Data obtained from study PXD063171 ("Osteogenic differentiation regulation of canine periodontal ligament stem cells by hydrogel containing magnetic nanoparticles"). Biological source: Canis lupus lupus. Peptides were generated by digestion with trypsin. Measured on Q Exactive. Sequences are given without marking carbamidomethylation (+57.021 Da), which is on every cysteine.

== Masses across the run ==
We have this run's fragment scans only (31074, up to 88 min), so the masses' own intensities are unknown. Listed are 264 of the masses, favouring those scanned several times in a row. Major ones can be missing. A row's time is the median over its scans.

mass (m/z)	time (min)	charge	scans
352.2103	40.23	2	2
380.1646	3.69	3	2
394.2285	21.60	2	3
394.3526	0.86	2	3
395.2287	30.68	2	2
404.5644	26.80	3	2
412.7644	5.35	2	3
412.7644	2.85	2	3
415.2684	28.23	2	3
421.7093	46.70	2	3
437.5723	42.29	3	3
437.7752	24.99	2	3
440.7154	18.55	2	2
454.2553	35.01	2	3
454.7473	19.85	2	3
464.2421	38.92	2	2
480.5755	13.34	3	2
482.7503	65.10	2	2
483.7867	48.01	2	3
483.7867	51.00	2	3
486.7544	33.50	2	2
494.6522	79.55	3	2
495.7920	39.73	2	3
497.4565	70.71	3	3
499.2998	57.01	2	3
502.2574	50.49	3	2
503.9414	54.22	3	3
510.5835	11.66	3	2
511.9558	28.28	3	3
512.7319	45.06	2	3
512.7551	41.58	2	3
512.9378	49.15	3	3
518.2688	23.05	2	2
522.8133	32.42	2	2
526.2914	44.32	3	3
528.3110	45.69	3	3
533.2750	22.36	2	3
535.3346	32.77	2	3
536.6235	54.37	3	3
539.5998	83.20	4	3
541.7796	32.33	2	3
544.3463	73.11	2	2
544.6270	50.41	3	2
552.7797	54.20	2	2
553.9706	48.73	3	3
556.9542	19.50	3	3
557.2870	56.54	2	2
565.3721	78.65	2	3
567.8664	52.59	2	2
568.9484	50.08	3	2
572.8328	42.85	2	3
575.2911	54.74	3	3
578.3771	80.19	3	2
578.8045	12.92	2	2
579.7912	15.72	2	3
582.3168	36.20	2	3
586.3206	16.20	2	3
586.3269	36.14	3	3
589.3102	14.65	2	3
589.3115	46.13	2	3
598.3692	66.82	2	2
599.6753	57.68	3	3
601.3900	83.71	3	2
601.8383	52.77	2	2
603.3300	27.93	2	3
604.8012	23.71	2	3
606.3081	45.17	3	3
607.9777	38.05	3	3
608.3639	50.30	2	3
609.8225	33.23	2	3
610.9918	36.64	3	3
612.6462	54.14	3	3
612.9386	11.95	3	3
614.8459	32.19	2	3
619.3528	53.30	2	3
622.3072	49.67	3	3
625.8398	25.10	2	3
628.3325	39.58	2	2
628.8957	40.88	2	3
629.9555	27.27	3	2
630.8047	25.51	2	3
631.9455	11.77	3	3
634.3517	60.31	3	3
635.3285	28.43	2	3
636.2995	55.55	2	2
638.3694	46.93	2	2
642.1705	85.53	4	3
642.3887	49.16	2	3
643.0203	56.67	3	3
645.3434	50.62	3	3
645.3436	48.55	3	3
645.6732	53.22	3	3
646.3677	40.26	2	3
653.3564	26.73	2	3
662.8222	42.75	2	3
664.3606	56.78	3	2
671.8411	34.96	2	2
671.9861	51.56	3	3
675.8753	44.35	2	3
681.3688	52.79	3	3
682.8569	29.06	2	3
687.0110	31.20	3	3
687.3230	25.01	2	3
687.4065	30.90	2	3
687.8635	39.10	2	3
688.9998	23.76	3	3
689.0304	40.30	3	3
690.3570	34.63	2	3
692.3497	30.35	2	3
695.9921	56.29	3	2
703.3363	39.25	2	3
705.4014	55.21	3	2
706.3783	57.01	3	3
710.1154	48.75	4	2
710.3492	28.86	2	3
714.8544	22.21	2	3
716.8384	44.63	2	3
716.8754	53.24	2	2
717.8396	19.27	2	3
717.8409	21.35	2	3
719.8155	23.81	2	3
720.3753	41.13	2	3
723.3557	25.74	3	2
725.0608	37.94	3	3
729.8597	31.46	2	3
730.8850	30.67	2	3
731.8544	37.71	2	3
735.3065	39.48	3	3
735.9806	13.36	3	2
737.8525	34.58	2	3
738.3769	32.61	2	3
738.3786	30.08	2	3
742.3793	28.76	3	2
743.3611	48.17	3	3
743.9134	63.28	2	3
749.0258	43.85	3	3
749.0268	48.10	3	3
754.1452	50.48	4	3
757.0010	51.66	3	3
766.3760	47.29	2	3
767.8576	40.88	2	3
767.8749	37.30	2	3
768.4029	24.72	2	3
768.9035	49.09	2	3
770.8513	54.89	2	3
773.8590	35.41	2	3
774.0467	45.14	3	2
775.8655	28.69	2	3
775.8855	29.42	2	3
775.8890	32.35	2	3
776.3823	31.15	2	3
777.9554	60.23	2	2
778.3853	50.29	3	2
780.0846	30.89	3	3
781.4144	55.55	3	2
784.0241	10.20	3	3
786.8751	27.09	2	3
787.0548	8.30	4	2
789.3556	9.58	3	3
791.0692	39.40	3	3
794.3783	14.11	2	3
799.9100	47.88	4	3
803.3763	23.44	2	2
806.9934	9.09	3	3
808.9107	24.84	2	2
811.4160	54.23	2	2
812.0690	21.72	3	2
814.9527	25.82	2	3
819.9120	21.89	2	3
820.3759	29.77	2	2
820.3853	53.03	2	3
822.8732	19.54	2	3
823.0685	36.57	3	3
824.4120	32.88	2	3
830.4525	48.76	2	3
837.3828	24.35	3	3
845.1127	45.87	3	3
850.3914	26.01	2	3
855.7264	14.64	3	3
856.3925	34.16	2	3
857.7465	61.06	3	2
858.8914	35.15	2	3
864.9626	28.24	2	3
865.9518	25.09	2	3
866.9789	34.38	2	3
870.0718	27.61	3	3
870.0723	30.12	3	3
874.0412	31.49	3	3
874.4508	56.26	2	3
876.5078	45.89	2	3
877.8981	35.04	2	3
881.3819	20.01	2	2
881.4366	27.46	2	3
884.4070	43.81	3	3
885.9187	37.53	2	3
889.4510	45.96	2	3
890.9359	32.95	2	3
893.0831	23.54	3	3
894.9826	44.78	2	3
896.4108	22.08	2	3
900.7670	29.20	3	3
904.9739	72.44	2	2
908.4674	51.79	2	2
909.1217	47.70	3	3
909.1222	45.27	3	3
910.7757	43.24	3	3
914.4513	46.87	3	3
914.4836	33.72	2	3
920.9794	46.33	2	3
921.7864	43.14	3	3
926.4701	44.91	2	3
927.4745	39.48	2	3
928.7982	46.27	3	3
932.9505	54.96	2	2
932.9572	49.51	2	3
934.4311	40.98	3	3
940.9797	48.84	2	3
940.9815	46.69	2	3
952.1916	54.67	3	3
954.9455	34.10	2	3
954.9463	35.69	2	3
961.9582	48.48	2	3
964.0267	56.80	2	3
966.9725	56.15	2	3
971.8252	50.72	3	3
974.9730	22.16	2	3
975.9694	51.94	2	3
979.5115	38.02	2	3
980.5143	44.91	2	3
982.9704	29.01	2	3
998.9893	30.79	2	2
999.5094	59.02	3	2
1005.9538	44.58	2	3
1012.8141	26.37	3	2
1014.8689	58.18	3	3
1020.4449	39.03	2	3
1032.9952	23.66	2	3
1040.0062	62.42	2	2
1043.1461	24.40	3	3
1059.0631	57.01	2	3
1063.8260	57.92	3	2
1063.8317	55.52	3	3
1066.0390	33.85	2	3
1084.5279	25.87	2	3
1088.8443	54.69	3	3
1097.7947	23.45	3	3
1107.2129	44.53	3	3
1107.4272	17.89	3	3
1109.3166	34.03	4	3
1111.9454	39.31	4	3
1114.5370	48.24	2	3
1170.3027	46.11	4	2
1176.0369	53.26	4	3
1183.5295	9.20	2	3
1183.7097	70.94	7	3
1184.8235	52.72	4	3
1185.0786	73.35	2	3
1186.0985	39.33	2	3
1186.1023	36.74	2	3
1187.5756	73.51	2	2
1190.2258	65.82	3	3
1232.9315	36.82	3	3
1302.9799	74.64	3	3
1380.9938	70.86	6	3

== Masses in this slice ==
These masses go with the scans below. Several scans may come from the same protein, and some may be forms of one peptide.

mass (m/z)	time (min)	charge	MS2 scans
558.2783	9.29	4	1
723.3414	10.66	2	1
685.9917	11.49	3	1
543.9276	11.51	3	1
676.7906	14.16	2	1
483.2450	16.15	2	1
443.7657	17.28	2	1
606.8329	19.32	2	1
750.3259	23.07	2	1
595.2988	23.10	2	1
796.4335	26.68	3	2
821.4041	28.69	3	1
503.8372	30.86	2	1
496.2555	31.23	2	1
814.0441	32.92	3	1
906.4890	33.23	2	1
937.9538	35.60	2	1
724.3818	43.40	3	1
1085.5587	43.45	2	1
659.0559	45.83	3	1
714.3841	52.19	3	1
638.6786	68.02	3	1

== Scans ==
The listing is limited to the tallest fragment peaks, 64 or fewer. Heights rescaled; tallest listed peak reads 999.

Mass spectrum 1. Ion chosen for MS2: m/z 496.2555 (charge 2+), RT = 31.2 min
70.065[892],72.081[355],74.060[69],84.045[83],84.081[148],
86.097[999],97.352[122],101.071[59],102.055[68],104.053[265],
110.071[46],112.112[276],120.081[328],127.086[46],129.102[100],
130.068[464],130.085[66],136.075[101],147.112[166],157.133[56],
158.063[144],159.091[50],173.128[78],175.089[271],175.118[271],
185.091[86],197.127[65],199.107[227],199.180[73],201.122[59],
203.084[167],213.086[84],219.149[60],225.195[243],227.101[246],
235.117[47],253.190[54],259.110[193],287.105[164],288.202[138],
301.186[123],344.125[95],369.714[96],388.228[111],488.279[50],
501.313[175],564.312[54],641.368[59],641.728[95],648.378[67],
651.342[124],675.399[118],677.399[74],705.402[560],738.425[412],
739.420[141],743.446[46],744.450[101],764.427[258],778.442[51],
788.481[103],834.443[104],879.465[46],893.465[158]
Peak annotations: 175.118 y1 +R, 388.228 y3 +VN, 501.313 y4 +I, 648.378 y5 +F, 705.402 y6 +G, 834.443 y7 +E, 158.063 b1 +(+26)-M, 287.105 b2 +E, 344.125 b3 +G, 130.068 a1, 259.110 a2, 72.081 imm V, 84.045 imm E-H2O, 86.097 imm L/I, 102.055 imm E, 104.053 imm M, 120.081 imm F
Potential peptides:
* (+26)-MEGFIVNR (85%)
Protein: Prostaglandin reductase 1 (PTGR1, A0A8C0MR59)

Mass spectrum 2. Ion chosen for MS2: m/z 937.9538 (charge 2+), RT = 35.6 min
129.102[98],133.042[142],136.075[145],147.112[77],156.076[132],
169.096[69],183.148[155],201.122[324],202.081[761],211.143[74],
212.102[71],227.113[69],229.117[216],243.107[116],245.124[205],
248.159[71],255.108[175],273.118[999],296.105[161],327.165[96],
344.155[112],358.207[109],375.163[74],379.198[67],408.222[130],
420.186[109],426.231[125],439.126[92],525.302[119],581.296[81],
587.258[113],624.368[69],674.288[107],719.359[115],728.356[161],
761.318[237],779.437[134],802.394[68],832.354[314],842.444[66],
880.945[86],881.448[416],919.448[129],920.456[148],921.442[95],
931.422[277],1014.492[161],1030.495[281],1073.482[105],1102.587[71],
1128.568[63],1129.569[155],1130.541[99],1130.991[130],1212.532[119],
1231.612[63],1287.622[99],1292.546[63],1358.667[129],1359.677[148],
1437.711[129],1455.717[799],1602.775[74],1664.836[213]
Peak annotations: 156.076 y1 +H, 243.107 y2 +S, 344.155 y3 +T, 587.258 y5 +GW, 674.288 y6 +S, 761.318 y7 +S, 832.354 y8 +A, 931.422 y9 +V, 1030.495 y10 +V, 1129.569 y11 +V, 1287.622 y13 +GT, 1358.667 y14 +A, 1455.717 y15 +P, 728.356 y15(2+), 1602.775 y16 +F, 202.081 b2 +NS, 273.118 b3 +A, 420.186 b4 +F, 1437.711 y15-H2O, 719.359 y15-H2O(2+), 255.108 b3-H2O, 245.124 a3, 169.096 int PA, 201.122 int TV, 327.165 int PAGT, 375.163 int WTS, 426.231 int PAGTV, 525.302 int PAGTVV, 1359.677 y14 iso1
Potential peptides:
* NSAFPAGTVVVASSGWTSH (99%)
Protein: Prostaglandin reductase 1 (PTGR1, A0A8C0MR59)

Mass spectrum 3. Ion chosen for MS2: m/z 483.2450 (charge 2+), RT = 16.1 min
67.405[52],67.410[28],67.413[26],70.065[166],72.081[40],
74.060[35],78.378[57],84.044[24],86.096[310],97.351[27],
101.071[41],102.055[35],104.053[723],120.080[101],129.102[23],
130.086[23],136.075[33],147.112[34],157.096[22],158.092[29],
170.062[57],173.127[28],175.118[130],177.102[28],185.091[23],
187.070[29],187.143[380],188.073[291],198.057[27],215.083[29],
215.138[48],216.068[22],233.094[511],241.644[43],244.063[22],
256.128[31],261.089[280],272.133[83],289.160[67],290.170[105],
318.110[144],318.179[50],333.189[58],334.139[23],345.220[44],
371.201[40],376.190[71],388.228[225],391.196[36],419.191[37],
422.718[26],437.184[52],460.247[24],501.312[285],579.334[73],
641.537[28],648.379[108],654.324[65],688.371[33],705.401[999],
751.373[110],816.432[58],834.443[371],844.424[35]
Compared with scan 1, this peptide measures about 26.02 Da lighter. Shared peaks include scan 1's y1, y3, y4, y5, y6 and y7. Moved by the same mass: scan 1's b2 to 261.089, b3 to 318.110.
Peak annotations: 175.118 y1 +R, 289.160 y2 +N, 388.228 y3 +V, 501.312 y4 +I, 648.379 y5 +F, 705.401 y6 +G, 834.443 y7 +E, 261.089 b2 +ME, 318.110 b3 +G, 158.092 y1-NH3, 272.133 y2-NH3, 371.201 y3-NH3, 688.371 y6-NH3, 816.432 y7-H2O, 233.094 a2, 187.070 int EG, 318.179 int GFI, 334.139 int EGF, 72.081 imm V, 84.044 imm E-H2O, 86.096 imm L/I, 102.055 imm E, 104.053 imm M, 120.080 imm F
Potential peptides:
* MEGFIVNR (90%)
Protein: Prostaglandin reductase 1 (PTGR1, A0A8C0MR59)

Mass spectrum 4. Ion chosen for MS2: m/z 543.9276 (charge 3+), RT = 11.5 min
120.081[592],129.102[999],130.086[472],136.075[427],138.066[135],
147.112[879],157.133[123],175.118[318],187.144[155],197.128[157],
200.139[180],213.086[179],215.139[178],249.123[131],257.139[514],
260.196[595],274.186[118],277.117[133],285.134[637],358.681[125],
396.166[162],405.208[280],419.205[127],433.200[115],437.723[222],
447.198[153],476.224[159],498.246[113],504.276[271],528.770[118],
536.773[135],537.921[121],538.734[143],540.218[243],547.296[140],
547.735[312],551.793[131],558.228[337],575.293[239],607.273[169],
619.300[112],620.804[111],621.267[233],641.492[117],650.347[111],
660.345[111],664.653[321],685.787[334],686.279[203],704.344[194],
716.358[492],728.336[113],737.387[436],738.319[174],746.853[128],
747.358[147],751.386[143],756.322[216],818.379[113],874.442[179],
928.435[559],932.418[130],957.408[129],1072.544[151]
Peak annotations: 147.112 y1 +K, 260.196 y2 +L, 650.347 y5 +NFE, 737.387 y6 +S, 874.442 y7 +H, 437.723 y7(2+), 1072.544 y9 +PT, 536.773 y9(2+), 746.853 y13(2+), 285.134 b2 +HF, 558.228 b5 +EGS, 756.322 b7 +PT, 447.198 b8(2+) +H, 547.735 b10(2+) +SN, 621.267 b11(2+) +F, 685.787 b12(2+) +E, 129.102 y1-H2O, 130.086 y1-NH3, 396.166 b3-H2O, 540.218 b5-H2O, 738.319 b7-H2O, 538.734 b10-H2O(2+), 257.139 a2, 728.336 a7, 537.921 parent-H2O(3+), 249.123 int FE-CO, 277.117 int FE, 120.081 imm F, 747.358 y13(2+) iso1
Potential peptides:
* HFEGSPTHSNFELK (99%)
Protein: Prostaglandin reductase 1 (PTGR1, A0A8C0MR59)

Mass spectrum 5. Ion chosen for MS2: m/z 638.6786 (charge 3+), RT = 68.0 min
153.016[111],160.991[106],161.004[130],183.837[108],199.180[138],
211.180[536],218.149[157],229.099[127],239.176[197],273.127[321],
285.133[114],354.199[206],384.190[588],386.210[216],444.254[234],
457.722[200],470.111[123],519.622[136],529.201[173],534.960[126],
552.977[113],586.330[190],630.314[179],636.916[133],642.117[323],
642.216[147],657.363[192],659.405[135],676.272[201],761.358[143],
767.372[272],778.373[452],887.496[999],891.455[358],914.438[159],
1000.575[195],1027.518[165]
Peak annotations: 218.149 y2 +AK, 659.405 y6, 887.496 y8 +PM, 444.254 y8(2+), 1000.575 y9 +L, 767.372 b6, 914.438 b7 +F, 1027.518 b8 +L
Potential peptides:
* VLDFEYFLPMLQTVAK (90%)
Protein: EF-hand calcium-binding domain-containing protein 11 (A0A8C0SP32)

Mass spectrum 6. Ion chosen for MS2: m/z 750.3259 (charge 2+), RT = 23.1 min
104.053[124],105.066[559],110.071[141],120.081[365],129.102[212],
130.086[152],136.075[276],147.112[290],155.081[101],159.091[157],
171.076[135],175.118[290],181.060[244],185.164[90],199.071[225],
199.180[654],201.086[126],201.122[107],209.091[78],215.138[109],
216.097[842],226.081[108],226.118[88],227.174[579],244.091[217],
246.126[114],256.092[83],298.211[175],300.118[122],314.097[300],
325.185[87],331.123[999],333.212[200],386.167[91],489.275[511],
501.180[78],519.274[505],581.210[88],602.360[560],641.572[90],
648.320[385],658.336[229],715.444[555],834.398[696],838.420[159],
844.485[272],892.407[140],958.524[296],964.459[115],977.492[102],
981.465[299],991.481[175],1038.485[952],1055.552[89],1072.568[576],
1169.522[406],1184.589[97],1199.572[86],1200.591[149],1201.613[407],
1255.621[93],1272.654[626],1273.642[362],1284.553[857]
Peak annotations: 147.112 y1 +K, 333.212 y3 +SV, 519.274 y5 +GE, 648.320 y6 +E, 834.398 y7 +W, 981.465 y8 +F, 1038.485 y9 +G, 1169.522 y10 +M, 1284.553 y11 +D, 216.097 b2 +SQ, 331.123 b3 +D, 129.102 y1-H2O, 130.086 y1-NH3, 199.071 b2-NH3, 314.097 b3-NH3, 244.091 int QD, 104.053 imm M, 120.081 imm F, 159.091 imm W
Potential peptides:
* SQDMGFWEGESVK (99%)
Protein: LIM domain and actin binding 1 (LIMA1, A0A8C0PHB9)
Probable co-eluting peptide: LLAENNEIISNIR (2+), giving 175.118 y1, 227.174 b2, 298.211 b3, 489.275 y4, 602.360 y5, 715.444 y6, 844.485 y7, 958.524 y8, 1072.568 y9, 1201.613 y10, 1272.654 y11

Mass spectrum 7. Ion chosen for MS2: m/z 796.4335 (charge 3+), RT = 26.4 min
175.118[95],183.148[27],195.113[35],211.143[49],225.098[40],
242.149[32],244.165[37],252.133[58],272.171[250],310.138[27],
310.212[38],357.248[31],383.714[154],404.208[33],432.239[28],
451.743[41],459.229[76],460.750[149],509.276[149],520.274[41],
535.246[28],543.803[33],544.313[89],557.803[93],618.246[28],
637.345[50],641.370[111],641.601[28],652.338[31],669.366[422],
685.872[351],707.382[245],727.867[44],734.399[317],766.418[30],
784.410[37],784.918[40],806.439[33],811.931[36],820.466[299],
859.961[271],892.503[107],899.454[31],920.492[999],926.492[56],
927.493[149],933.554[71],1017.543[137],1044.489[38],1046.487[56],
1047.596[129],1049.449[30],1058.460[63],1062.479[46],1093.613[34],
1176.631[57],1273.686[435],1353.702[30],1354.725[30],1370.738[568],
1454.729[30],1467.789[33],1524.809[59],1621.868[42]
Peak annotations: 175.118 y1 +R, 544.313 y4 +QQL, 707.382 y5 +Y, 820.466 y6 +I, 933.554 y7 +I, 1047.596 y8 +N, 1176.631 y9 +E, 1273.686 y10 +P, 637.345 y10(2+), 1370.738 y11 +P, 685.872 y11(2+), 1467.789 y12 +P, 734.399 y12(2+), 1524.809 y13 +G, 1621.868 y14 +P, 859.961 y15(2+) +P, 1093.613 y19(2+), 459.229 b4, 669.366 b6 +PL, 766.418 b7 +P, 383.714 b7(2+), 432.239 b8(2+) +P, 920.492 b9 +G, 460.750 b9(2+), 1017.543 b10 +P, 509.276 b10(2+), 557.803 b11(2+) +P, 1454.729 b14 +PEN, 727.867 b14(2+), 784.410 b15(2+) +I, 1353.702 y11-NH3, 652.338 b6-NH3, 451.743 b9-H2O(2+), 641.370 a6, 892.503 a9, 183.148 int PL-CO, 195.113 int PP, 211.143 int PL, 242.149 int QL, 252.133 int PPG, 535.246 int PPPEN, 784.918 b15(2+) iso1
Potential peptides:
* NSTRPLPPGPPPENIIYQQLR (99%)
Protein: Prostaglandin reductase 1 (PTGR1, A0A8C0MR59)

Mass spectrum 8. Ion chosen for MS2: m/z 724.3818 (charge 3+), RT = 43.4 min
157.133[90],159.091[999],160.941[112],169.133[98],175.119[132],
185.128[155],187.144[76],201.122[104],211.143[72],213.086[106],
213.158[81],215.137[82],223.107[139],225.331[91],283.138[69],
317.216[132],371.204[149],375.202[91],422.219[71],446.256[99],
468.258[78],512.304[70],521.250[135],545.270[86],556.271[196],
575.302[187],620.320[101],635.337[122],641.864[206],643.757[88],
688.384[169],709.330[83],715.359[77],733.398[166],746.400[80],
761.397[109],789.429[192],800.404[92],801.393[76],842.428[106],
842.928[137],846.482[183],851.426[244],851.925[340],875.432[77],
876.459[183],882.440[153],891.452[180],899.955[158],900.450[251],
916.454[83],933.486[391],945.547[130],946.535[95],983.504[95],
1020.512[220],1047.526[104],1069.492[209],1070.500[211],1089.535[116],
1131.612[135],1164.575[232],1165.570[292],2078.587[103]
Peak annotations: 317.216 y3 +GIK, 446.256 y4 +E, 575.302 y5 +E, 688.384 y6 +L, 789.429 y7 +T, 876.459 y8 +S, 933.486 y9 +G, 1020.512 y10 +S, 1164.575 y12 +GS, 851.426 y17(2+), 899.955 y18(2+) +P, 185.128 b2 +IA, 371.204 b3 +W, 468.258 b4 +P, 916.454 y9-NH3, 1089.535 y11-H2O, 545.270 y11-H2O(2+), 842.428 y17-H2O(2+), 842.928 y17-NH3(2+), 891.452 y18-NH3(2+), 157.133 a2, 187.144 int TL-CO, 215.137 int TL, 635.337 int PPPTEL, 159.091 imm W, 851.925 y17(2+) iso1, 900.450 y18(2+) iso1, 1165.570 y12 iso1
Potential peptides:
* IAWPPPTELGSSGSTLEEGIK at M+2 (90%)
Protein: LIM domain and actin binding 1 (LIMA1, A0A8C0PHB9)

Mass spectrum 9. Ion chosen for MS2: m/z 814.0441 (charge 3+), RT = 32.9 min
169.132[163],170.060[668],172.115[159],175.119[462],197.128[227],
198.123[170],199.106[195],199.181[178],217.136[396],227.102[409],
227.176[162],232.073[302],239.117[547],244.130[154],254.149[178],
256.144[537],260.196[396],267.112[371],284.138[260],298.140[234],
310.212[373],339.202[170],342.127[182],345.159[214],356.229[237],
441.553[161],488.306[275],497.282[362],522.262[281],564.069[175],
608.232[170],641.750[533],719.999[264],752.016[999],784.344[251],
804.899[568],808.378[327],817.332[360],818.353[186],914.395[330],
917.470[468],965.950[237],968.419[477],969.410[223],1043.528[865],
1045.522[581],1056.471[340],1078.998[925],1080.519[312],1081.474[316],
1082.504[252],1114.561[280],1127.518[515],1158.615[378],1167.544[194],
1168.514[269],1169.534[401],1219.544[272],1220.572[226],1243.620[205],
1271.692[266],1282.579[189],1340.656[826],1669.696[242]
Peak annotations: 260.196 y2 +LK, 488.306 y4 +LD, 1043.528 y9, 522.262 y9(2+), 1114.561 y10 +A, 1243.620 y11 +E, 1340.656 y12 +P, 965.950 y17(2+), 1078.998 y19(2+) +PE, 1127.518 y20(2+) +P, 752.016 y20(3+), 284.138 b2 +WP, 968.419 b17-NH3(2+), 256.144 a2, 808.378 parent-NH3(3+), 298.140 int PEA, 342.127 int PED
Potential peptides:
* WPPEDEMSKPEAPEDVDLDLK (90%)
Protein: LIM domain and actin binding 1 (LIMA1, A0A8C0PHB9)

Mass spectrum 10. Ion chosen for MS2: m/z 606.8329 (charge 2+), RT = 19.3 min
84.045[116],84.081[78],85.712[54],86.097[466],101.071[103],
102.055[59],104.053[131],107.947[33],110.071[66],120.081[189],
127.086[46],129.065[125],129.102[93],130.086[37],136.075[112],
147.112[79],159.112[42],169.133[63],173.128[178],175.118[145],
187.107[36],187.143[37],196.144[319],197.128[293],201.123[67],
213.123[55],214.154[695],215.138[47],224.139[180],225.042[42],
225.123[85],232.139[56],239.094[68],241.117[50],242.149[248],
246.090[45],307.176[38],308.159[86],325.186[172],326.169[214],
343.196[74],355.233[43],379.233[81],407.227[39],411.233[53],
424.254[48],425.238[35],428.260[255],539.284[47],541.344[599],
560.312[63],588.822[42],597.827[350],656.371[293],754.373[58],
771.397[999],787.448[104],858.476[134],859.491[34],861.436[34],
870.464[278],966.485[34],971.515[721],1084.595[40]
Peak annotations: no assignments
Potential peptides: unknown

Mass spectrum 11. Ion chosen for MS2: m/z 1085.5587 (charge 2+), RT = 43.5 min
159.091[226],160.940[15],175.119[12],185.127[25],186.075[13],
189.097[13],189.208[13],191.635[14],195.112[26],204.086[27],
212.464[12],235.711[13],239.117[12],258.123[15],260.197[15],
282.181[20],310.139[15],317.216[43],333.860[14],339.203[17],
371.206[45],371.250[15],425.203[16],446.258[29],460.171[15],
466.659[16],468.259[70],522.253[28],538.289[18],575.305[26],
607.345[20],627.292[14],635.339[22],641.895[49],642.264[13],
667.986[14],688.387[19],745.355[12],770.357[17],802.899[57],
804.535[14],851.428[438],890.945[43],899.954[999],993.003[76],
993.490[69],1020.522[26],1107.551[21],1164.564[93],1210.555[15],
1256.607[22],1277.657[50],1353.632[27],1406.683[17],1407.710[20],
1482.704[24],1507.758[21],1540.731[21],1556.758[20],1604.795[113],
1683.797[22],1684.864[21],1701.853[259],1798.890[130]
Peak annotations: 260.197 y2 +IK, 317.216 y3 +G, 446.258 y4 +E, 575.305 y5 +E, 688.387 y6 +L, 1020.522 y10, 1107.551 y11 +S, 1164.564 y12 +G, 1277.657 y13 +L, 1406.683 y14 +E, 1507.758 y15 +T, 1604.795 y16 +P, 802.899 y16(2+), 1701.853 y17 +P, 851.428 y17(2+), 1798.890 y18 +P, 899.954 y18(2+), 993.003 y19(2+) +W, 185.127 b2 +IA, 371.206 b3 +W, 468.259 b4 +P, 890.945 y18-H2O(2+), 195.112 int PP, 258.123 int AW, 425.203 int PPTE, 522.253 int PPPTE, 538.289 int PPTEL, 635.339 int PPPTEL, 159.091 imm W
Potential peptides:
* IAWPPPTELGSSGSTLEEGIK at M+1 (99%)
Protein: LIM domain and actin binding 1 (LIMA1, A0A8C0PHB9)

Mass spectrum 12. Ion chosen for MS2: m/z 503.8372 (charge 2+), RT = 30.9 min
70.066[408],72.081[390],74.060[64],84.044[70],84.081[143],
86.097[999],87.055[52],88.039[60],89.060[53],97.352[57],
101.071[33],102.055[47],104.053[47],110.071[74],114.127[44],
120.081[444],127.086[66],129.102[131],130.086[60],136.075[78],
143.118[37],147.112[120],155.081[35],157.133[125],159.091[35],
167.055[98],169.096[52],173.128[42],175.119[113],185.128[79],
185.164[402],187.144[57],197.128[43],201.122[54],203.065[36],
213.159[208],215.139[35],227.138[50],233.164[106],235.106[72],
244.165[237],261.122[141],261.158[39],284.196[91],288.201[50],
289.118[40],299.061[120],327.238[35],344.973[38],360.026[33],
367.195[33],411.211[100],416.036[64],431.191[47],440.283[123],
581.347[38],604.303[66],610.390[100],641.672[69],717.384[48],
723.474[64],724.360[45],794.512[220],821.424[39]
Peak annotations: 147.112 y1 +K, 244.165 y2 +P, 440.283 y4 +PV, 610.390 y6 +GL, 723.474 y7 +L, 794.512 y8 +A, 213.159 b2 +VI, 284.196 b3 +A, 129.102 y1-H2O, 130.086 y1-NH3, 227.138 y2-NH3, 185.164 a2, 157.133 int IA-CO, 185.128 int IA, 197.128 int PV, 70.066 imm P, 72.081 imm V, 84.081 imm K-NH3, 86.097 imm L/I
Potential peptides:
* VIALGLPVPK (99%)
Protein: von Willebrand factor A domain-containing protein 8 (A0A8C0NZU0)

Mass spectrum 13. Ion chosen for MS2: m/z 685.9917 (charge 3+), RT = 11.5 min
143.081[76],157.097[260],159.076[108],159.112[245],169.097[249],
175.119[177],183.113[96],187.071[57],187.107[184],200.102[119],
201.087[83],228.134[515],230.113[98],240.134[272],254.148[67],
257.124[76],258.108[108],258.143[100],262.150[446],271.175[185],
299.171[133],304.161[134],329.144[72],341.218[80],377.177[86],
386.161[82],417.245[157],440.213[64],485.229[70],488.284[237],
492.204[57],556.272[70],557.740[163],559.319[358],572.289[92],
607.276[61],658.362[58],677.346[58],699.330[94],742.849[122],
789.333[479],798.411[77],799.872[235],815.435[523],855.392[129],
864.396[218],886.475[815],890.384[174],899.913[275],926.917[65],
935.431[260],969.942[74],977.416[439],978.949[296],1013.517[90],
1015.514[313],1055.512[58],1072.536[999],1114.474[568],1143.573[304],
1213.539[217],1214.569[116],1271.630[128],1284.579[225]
Peak annotations: 175.119 y1 +R, 262.150 y2 +S, 377.177 y3 +D, 492.204 y4 +D, 789.333 y7 +PAE, 890.384 y8 +T, 977.416 y9 +S, 1114.474 y10 +H, 557.740 y10(2+), 1213.539 y11 +V, 607.276 y11(2+), 1284.579 y12 +A, 699.330 y13(2+) +L, 742.849 y14(2+) +S, 799.872 y15(2+) +N, 864.396 y16(2+) +E, 899.913 y17(2+) +A, 935.431 y18(2+) +A, 978.949 y19(2+) +S, 187.107 b2 +VS, 258.143 b3 +A, 855.392 y16-H2O(2+), 926.917 y18-NH3(2+), 969.942 y19-H2O(2+), 169.097 b2-H2O, 240.134 b3-H2O, 440.213 b5-H2O, 159.112 a2, 143.081 int AA, 159.076 int SA, 201.087 int AE, 230.113 int SAA
Potential peptides:
* VSAAENSLAVHSTPAEDDSR (99%)
Protein: LIM domain and actin binding 1 (LIMA1, A0A8C0PHB9)
Probable co-eluting peptide: VGAAGEAQQAALER (2+), giving 157.097 b2, 228.134 b3, 299.171 b4, 304.161 y2, 417.245 y3, 488.284 y4, 556.272 b7, 559.319 y5, 815.435 y7, 886.475 y8, 1015.514 y9, 1072.536 y10, 1143.573 y11, 1271.630 y13

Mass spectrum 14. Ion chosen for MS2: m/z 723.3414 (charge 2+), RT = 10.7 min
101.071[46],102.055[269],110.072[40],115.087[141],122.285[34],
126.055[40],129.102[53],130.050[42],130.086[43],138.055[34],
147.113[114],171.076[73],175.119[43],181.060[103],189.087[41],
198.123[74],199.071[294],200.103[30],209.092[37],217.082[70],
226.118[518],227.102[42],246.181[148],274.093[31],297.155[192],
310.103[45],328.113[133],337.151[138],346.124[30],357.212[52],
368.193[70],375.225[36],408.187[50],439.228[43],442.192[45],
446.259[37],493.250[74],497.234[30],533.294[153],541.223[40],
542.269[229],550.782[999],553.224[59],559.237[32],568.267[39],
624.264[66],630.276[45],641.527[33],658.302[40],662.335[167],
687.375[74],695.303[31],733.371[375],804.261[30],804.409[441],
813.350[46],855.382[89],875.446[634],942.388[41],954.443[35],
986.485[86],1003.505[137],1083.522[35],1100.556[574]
Peak annotations: 147.113 y1 +K, 246.181 y2 +V, 375.225 y3 +E, 446.259 y4 +A, 533.294 y5 +S, 662.335 y6 +E, 733.371 y7 +A, 804.409 y8 +A, 875.446 y9 +A, 1003.505 y10 +Q, 1100.556 y11 +P, 550.782 y11(2+), 217.082 b2 +ES, 346.124 b3 +E, 129.102 y1-H2O, 130.086 y1-NH3, 357.212 y3-H2O, 986.485 y10-NH3, 493.250 y10-H2O(2+), 1083.522 y11-NH3, 542.269 y11-NH3(2+), 199.071 b2-H2O, 328.113 b3-H2O, 553.224 b5-H2O, 624.264 b6-H2O, 695.303 b7-H2O, 102.055 a1, 189.087 a2, 198.123 int PQ-CO, 200.103 int QA, 209.092 int EP-H2O, 226.118 int PQ, 227.102 int EP, 297.155 int PQA, 368.193 int PQAA, 439.228 int PQAAA, 442.192 int SEPQ, 101.071 imm Q
Potential peptides:
* ESEPQAAAESAEVK (99%)
Protein: Brain abundant membrane attached signal protein 1 (A0A8C0RLN0)

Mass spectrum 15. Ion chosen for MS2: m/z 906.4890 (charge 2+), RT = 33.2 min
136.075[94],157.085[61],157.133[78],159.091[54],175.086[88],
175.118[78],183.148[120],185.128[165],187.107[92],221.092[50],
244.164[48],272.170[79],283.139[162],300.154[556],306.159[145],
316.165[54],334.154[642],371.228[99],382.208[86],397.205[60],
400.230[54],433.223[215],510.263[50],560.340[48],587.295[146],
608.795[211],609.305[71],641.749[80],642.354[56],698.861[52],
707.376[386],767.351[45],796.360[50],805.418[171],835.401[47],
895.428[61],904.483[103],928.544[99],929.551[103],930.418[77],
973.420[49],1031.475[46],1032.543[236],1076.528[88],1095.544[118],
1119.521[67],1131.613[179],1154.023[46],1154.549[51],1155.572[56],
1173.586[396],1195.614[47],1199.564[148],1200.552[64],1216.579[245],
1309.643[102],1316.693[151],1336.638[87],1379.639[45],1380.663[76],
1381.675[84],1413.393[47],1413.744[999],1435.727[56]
Peak annotations: 175.118 y1 +R, 272.170 y2 +P, 400.230 y3 +Q, 642.354 y5 +EL, 805.418 y6 +Y, 904.483 y7 +V, 1032.543 y8 +Q, 1131.613 y9 +V, 1316.693 y11 +GQ, 1413.744 y12 +P, 707.376 y12(2+), 185.128 b2 +AI, 300.154 b3 +D, 698.861 y12-NH3(2+), 157.133 a2, 283.139 int PGQ, 382.208 int VPGQ, 510.263 int PGQVQ, 136.075 imm Y
Potential peptides:
* AIDVPGQVQVYELQPR (99%)
Protein: BAG family molecular chaperone regulator 3 (BAG3, A0A8C0TS59)

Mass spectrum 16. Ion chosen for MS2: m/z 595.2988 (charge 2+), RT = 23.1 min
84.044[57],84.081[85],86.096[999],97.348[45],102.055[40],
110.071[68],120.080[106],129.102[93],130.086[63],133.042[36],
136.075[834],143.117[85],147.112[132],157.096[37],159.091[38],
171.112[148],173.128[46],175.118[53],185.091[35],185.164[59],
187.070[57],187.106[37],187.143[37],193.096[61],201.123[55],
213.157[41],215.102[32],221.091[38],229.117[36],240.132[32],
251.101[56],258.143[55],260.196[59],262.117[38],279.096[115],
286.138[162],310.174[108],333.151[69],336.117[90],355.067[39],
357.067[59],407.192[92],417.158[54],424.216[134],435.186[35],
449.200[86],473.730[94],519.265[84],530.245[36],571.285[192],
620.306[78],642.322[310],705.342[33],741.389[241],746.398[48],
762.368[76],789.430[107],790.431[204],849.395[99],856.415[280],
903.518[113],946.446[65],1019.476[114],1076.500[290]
Peak annotations: 147.112 y1 +K, 310.174 y2 +Y, 424.216 y3 +N, 571.285 y4 +F, 642.322 y5 +A, 741.389 y6 +V, 856.415 y7 +D, 1019.476 y8 +Y, 1076.500 y9 +G, 171.112 b2 +LG, 449.200 b4 +YD, 129.102 y1-H2O, 130.086 y1-NH3, 407.192 y3-NH3, 530.245 y9-NH3(2+), 143.117 a2, 187.106 int DV-CO, 193.096 int GY-CO, 215.102 int DV, 221.091 int GY, 251.101 int YD-CO, 262.117 int FN, 279.096 int YD, 286.138 int DVA, 333.151 int AFN, 336.117 int GYD, 435.186 int GYDV, 84.081 imm K-NH3, 86.096 imm L/I, 120.080 imm F, 136.075 imm Y
Potential peptides:
* LGYDVAFNYK (99%)
Protein: Prostaglandin reductase 1 (PTGR1, A0A8C0MR59)
Probable co-eluting peptide: EDPSGWWTGR (2+), giving 175.118 y1, 519.265 y4, 705.342 y5, 762.368 y6, 849.395 y7, 946.446 y8

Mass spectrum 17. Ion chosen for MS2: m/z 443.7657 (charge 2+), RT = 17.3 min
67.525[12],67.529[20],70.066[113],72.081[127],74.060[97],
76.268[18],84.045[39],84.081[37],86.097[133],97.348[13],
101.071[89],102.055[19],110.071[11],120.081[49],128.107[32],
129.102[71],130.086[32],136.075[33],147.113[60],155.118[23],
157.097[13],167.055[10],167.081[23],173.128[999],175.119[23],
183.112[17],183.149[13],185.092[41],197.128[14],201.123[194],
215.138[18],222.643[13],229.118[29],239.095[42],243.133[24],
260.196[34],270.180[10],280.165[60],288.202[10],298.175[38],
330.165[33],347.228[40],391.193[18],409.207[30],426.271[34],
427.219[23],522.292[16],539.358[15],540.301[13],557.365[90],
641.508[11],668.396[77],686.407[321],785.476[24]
Peak annotations: 147.113 y1 +K, 260.196 y2 +L, 347.228 y3 +S, 222.643 y4(2+) +P, 557.365 y5 +L, 686.407 y6 +E, 785.476 y7 +V, 201.123 b2 +TV, 330.165 b3 +E, 540.301 b5 +LP, 129.102 y1-H2O, 130.086 y1-NH3, 426.271 y4-H2O, 539.358 y5-H2O, 270.180 y5-H2O(2+), 668.396 y6-H2O, 183.112 b2-H2O, 522.292 b5-H2O, 74.060 a1, 173.128 a2, 157.097 int PS-CO, 167.081 int PS-H2O, 185.092 int PS, 215.138 int EL-CO, 229.118 int VE, 243.133 int EL, 280.165 int LPS-H2O, 298.175 int LPS, 427.219 int ELPS, 70.066 imm P, 72.081 imm V, 84.045 imm E-H2O, 84.081 imm K-NH3, 86.097 imm L/I, 102.055 imm E
Potential peptides:
* TVELPSLK (99%)
Protein: Prostaglandin reductase 1 (PTGR1, A0A8C0MR59)

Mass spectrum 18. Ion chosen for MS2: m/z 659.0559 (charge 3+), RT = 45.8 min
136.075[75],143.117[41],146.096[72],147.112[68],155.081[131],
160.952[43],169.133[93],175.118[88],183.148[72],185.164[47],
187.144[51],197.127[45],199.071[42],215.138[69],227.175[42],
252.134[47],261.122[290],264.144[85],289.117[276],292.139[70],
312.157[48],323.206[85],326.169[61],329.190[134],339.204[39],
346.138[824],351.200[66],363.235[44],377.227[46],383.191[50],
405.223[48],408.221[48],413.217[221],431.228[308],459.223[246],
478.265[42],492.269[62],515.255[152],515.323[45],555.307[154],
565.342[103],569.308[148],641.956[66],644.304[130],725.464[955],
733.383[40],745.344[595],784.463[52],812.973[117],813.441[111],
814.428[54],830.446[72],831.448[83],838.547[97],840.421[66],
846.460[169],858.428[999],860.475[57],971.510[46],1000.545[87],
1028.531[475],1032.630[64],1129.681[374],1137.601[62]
Peak annotations: 175.118 y1 +R, 515.323 y4 +QVI, 725.464 y6 +PI, 363.235 y6(2+), 838.547 y7 +I, 1032.630 y9 +GH, 1129.681 y10 +P, 565.342 y10(2+), 784.463 y14(2+), 812.973 y15(2+) +G, 155.081 b2 +PG, 252.134 b3 +P, 351.200 b4 +V, 408.221 b5 +G, 733.383 b8 +PDL, 846.460 b9 +L, 1000.545 b11 +PG, 1137.601 b12 +H, 569.308 b12(2+), 323.206 a4, 292.139 int PGH, 326.169 int PDL, 339.204 int PIQ, 383.191 int GPDL, 405.223 int LPGH
Potential peptides:
* PGPVGPDLLPGHIPIQVIR (99%)
Protein: BAG family molecular chaperone regulator 3 (BAG3, A0A8C0TS59)

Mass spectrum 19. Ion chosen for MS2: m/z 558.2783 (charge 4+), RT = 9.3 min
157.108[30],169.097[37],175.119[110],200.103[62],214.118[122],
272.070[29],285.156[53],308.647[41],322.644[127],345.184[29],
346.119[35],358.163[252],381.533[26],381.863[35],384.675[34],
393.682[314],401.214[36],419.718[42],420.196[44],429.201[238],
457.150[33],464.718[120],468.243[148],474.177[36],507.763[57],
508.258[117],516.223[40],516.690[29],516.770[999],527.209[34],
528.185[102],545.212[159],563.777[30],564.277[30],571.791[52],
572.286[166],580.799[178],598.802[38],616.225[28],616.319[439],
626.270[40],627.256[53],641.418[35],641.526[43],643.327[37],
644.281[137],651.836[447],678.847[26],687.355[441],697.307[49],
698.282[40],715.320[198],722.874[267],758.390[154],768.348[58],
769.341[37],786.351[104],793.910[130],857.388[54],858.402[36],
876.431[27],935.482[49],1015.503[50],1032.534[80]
Peak annotations: 175.119 y1 +R, 401.214 y3 +PE, 419.718 y7(2+), 935.482 y8 +P, 468.243 y8(2+), 1032.534 y9 +P, 516.770 y9(2+), 580.799 y10(2+) +Q, 616.319 y11(2+) +A, 651.836 y12(2+) +A, 687.355 y13(2+) +A, 722.874 y14(2+) +A, 758.390 y15(2+) +A, 793.910 y16(2+) +A, 346.119 b3 +QCG, 474.177 b4 +Q, 545.212 b5 +A, 644.281 b6 +V, 715.320 b7 +A, 786.351 b8 +A, 857.388 b9 +A, 157.108 y1-H2O, 1015.503 y9-NH3, 507.763 y9-H2O(2+), 508.258 y9-NH3(2+), 571.791 y10-H2O(2+), 572.286 y10-NH3(2+), 643.327 y12-NH3(2+), 678.847 y13-NH3(2+), 272.070 b2-NH3, 457.150 b4-NH3, 528.185 b5-NH3, 626.270 b6-H2O, 627.256 b6-NH3, 697.307 b7-H2O, 768.348 b8-H2O, 200.103 int QA, 214.118 int AAA, 285.156 int AAAA
Potential peptides:
* QCGQAVAAAAAAQPPGSHRPER (99%)
Protein: BAG family molecular chaperone regulator 3 (BAG3, A0A8C0TS59)

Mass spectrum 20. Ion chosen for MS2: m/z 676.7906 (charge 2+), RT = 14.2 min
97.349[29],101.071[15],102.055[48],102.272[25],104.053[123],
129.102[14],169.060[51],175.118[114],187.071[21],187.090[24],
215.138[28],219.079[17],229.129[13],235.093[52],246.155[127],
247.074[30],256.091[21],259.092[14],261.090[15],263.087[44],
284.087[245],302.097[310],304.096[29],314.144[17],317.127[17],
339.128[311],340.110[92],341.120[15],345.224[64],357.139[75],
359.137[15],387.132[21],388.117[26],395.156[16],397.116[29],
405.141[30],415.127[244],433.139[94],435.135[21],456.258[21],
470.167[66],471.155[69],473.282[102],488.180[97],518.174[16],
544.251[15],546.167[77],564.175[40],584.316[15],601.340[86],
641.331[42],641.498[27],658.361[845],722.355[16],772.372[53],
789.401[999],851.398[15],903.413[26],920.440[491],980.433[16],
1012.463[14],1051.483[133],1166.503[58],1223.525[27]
Peak annotations: 175.118 y1 +R, 246.155 y2 +A, 345.224 y3 +V, 473.282 y4 +Q, 601.340 y5 +Q, 658.361 y6 +G, 789.401 y7 +M, 920.440 y8 +M, 1051.483 y9 +M, 1166.503 y10 +D, 1223.525 y11 +G, 187.071 b2 +EG, 302.097 b3 +D, 433.139 b4 +M, 564.175 b5 +M, 229.129 y2-NH3, 456.258 y4-NH3, 584.316 y5-NH3, 641.331 y6-NH3, 772.372 y7-NH3, 903.413 y8-NH3, 169.060 b2-H2O, 284.087 b3-H2O, 415.127 b4-H2O, 546.167 b5-H2O, 102.055 a1, 405.141 a4, 219.079 int DM-CO, 235.093 int MM-CO, 247.074 int DM, 263.087 int MM, 304.096 int GDM, 314.144 int GQQ, 317.127 int MGQ, 435.135 int GDMM, 101.071 imm Q, 104.053 imm M
Potential peptides:
* EGDMMMGQQVAR (99%)
Protein: Prostaglandin reductase 1 (PTGR1, A0A8C0MR59)

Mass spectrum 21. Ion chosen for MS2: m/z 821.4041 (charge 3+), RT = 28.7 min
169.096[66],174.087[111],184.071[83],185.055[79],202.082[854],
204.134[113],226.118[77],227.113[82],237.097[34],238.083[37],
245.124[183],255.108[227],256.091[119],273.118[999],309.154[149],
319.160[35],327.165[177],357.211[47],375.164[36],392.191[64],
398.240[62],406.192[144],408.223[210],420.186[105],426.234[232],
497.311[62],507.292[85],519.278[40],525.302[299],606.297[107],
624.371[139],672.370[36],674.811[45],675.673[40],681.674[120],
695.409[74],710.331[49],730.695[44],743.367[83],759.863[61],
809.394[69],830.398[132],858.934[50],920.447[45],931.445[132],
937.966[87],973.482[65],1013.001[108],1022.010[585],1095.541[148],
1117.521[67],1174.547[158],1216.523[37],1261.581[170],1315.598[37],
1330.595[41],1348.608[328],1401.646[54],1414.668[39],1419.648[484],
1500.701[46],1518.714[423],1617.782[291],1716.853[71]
Relative to scan 2, this peptide measures about 587.30 Da heavier. Recurring here: scan 2's b2, b3 and b4. Shifted by that mass: scan 2's y1 to 743.367 (y7 here), y2 to 830.398 (y8 here), y3 to 931.445 (y9 here), y5 to 1174.547 (y11 here), y6 to 1261.581 (y12 here).
Peak annotations: 204.134 y2 +GK, 319.160 y3 +D, 406.192 y4 +S, 519.278 y5 +I, 743.367 y7 +HS, 830.398 y8 +S, 931.445 y9 +T, 1117.521 y10 +W, 1174.547 y11 +G, 1261.581 y12 +S, 1348.608 y13 +S, 674.811 y13(2+), 1419.648 y14 +A, 710.331 y14(2+), 1518.714 y15 +V, 759.863 y15(2+), 1617.782 y16 +V, 809.394 y16(2+), 1716.853 y17 +V, 858.934 y17(2+), 937.966 y19(2+) +GT, 973.482 y20(2+) +A, 1022.010 y21(2+) +P, 1095.541 y22(2+) +F, 730.695 y22(3+), 202.082 b2 +NS, 273.118 b3 +A, 420.186 b4 +F, 1330.595 y13-H2O, 1401.646 y14-H2O, 1500.701 y15-H2O, 1013.001 y21-H2O(2+), 184.071 b2-H2O, 185.055 b2-NH3, 255.108 b3-H2O, 256.091 b3-NH3, 174.087 a2, 245.124 a3, 392.191 a4, 169.096 int PA, 226.118 int PAG, 327.165 int PAGT, 357.211 int GTVV, 375.164 int WTS, 426.234 int PAGTV, 525.302 int PAGTVV
Potential peptides:
* NSAFPAGTVVVASSGWTSHSISDGK (99%)
Protein: Prostaglandin reductase 1 (PTGR1, A0A8C0MR59)

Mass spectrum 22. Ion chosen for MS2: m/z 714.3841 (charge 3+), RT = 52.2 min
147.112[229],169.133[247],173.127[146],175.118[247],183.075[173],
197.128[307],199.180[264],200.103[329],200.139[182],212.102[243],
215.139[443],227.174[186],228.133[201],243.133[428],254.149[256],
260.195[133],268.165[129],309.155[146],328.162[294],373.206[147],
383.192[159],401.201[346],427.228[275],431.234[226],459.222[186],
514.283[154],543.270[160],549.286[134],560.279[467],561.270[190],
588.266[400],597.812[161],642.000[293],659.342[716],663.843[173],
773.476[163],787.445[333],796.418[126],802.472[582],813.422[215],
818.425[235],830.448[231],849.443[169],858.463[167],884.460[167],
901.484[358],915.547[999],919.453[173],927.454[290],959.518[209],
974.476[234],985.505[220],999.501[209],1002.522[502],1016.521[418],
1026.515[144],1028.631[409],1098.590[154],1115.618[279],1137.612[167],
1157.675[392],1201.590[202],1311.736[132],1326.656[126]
Peak annotations: no assignments
Potential peptides: no peptide assigned

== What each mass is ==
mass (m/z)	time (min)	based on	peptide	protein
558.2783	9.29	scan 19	QCGQAVAAAAAAQPPGSHRPER	BAG3
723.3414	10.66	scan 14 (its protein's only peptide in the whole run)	ESEPQAAAESAEVK	Brain abundant membrane attached signal protein 1 (A0A8C0RLN0) (rests on one peptide)
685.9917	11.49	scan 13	VSAAENSLAVHSTPAEDDSR	LIMA1
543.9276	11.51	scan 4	HFEGSPTHSNFELK	PTGR1
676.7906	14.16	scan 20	EGDMMMGQQVAR	PTGR1
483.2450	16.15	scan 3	MEGFIVNR	PTGR1
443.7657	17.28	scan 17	TVELPSLK	PTGR1
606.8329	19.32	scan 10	unknown	-
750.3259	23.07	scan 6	SQDMGFWEGESVK	LIMA1
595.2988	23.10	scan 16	LGYDVAFNYK	PTGR1
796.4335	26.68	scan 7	NSTRPLPPGPPPENIIYQQLR	PTGR1
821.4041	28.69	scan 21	NSAFPAGTVVVASSGWTSHSISDGK	PTGR1
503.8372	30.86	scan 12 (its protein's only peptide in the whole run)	VIALGLPVPK	von Willebrand factor A domain-containing protein 8 (A0A8C0NZU0) (rests on one peptide)
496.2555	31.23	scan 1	(+26)-MEGFIVNR	PTGR1
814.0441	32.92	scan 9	WPPEDEMSKPEAPEDVDLDLK	LIMA1
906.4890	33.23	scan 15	AIDVPGQVQVYELQPR	BAG3
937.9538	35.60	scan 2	NSAFPAGTVVVASSGWTSH	PTGR1
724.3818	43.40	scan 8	IAWPPPTELGSSGSTLEEGIK at M+2	LIMA1
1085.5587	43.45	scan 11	IAWPPPTELGSSGSTLEEGIK at M+1	LIMA1
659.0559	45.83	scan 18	PGPVGPDLLPGHIPIQVIR	BAG3
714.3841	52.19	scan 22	unknown	-
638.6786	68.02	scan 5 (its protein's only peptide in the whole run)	VLDFEYFLPMLQTVAK	EF-hand calcium-binding domain-containing protein 11 (A0A8C0SP32) (rests on one peptide)

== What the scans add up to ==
- Scans 1, 2, 3, 4, 7, 16, 17, 20 and 21: 8 peptides of Prostaglandin reductase 1 (PTGR1, A0A8C0MR59). These scans cover residues 12-33, 59-70, 76-100, 185-194 and 246-274 of its 329 residues.
- Scans 6, 8, 9, 11 and 13: 4 peptides of LIM domain and actin binding 1 (LIMA1, A0A8C0PHB9). These scans cover residues 326-345, 531-551, 557-577 and 727-739 of its 762 residues.
- Scans 15, 18 and 19: 3 peptides of BAG family molecular chaperone regulator 3 (BAG3, A0A8C0TS59). These scans cover residues 152-173, 329-347 and 502-517 of its 579 residues.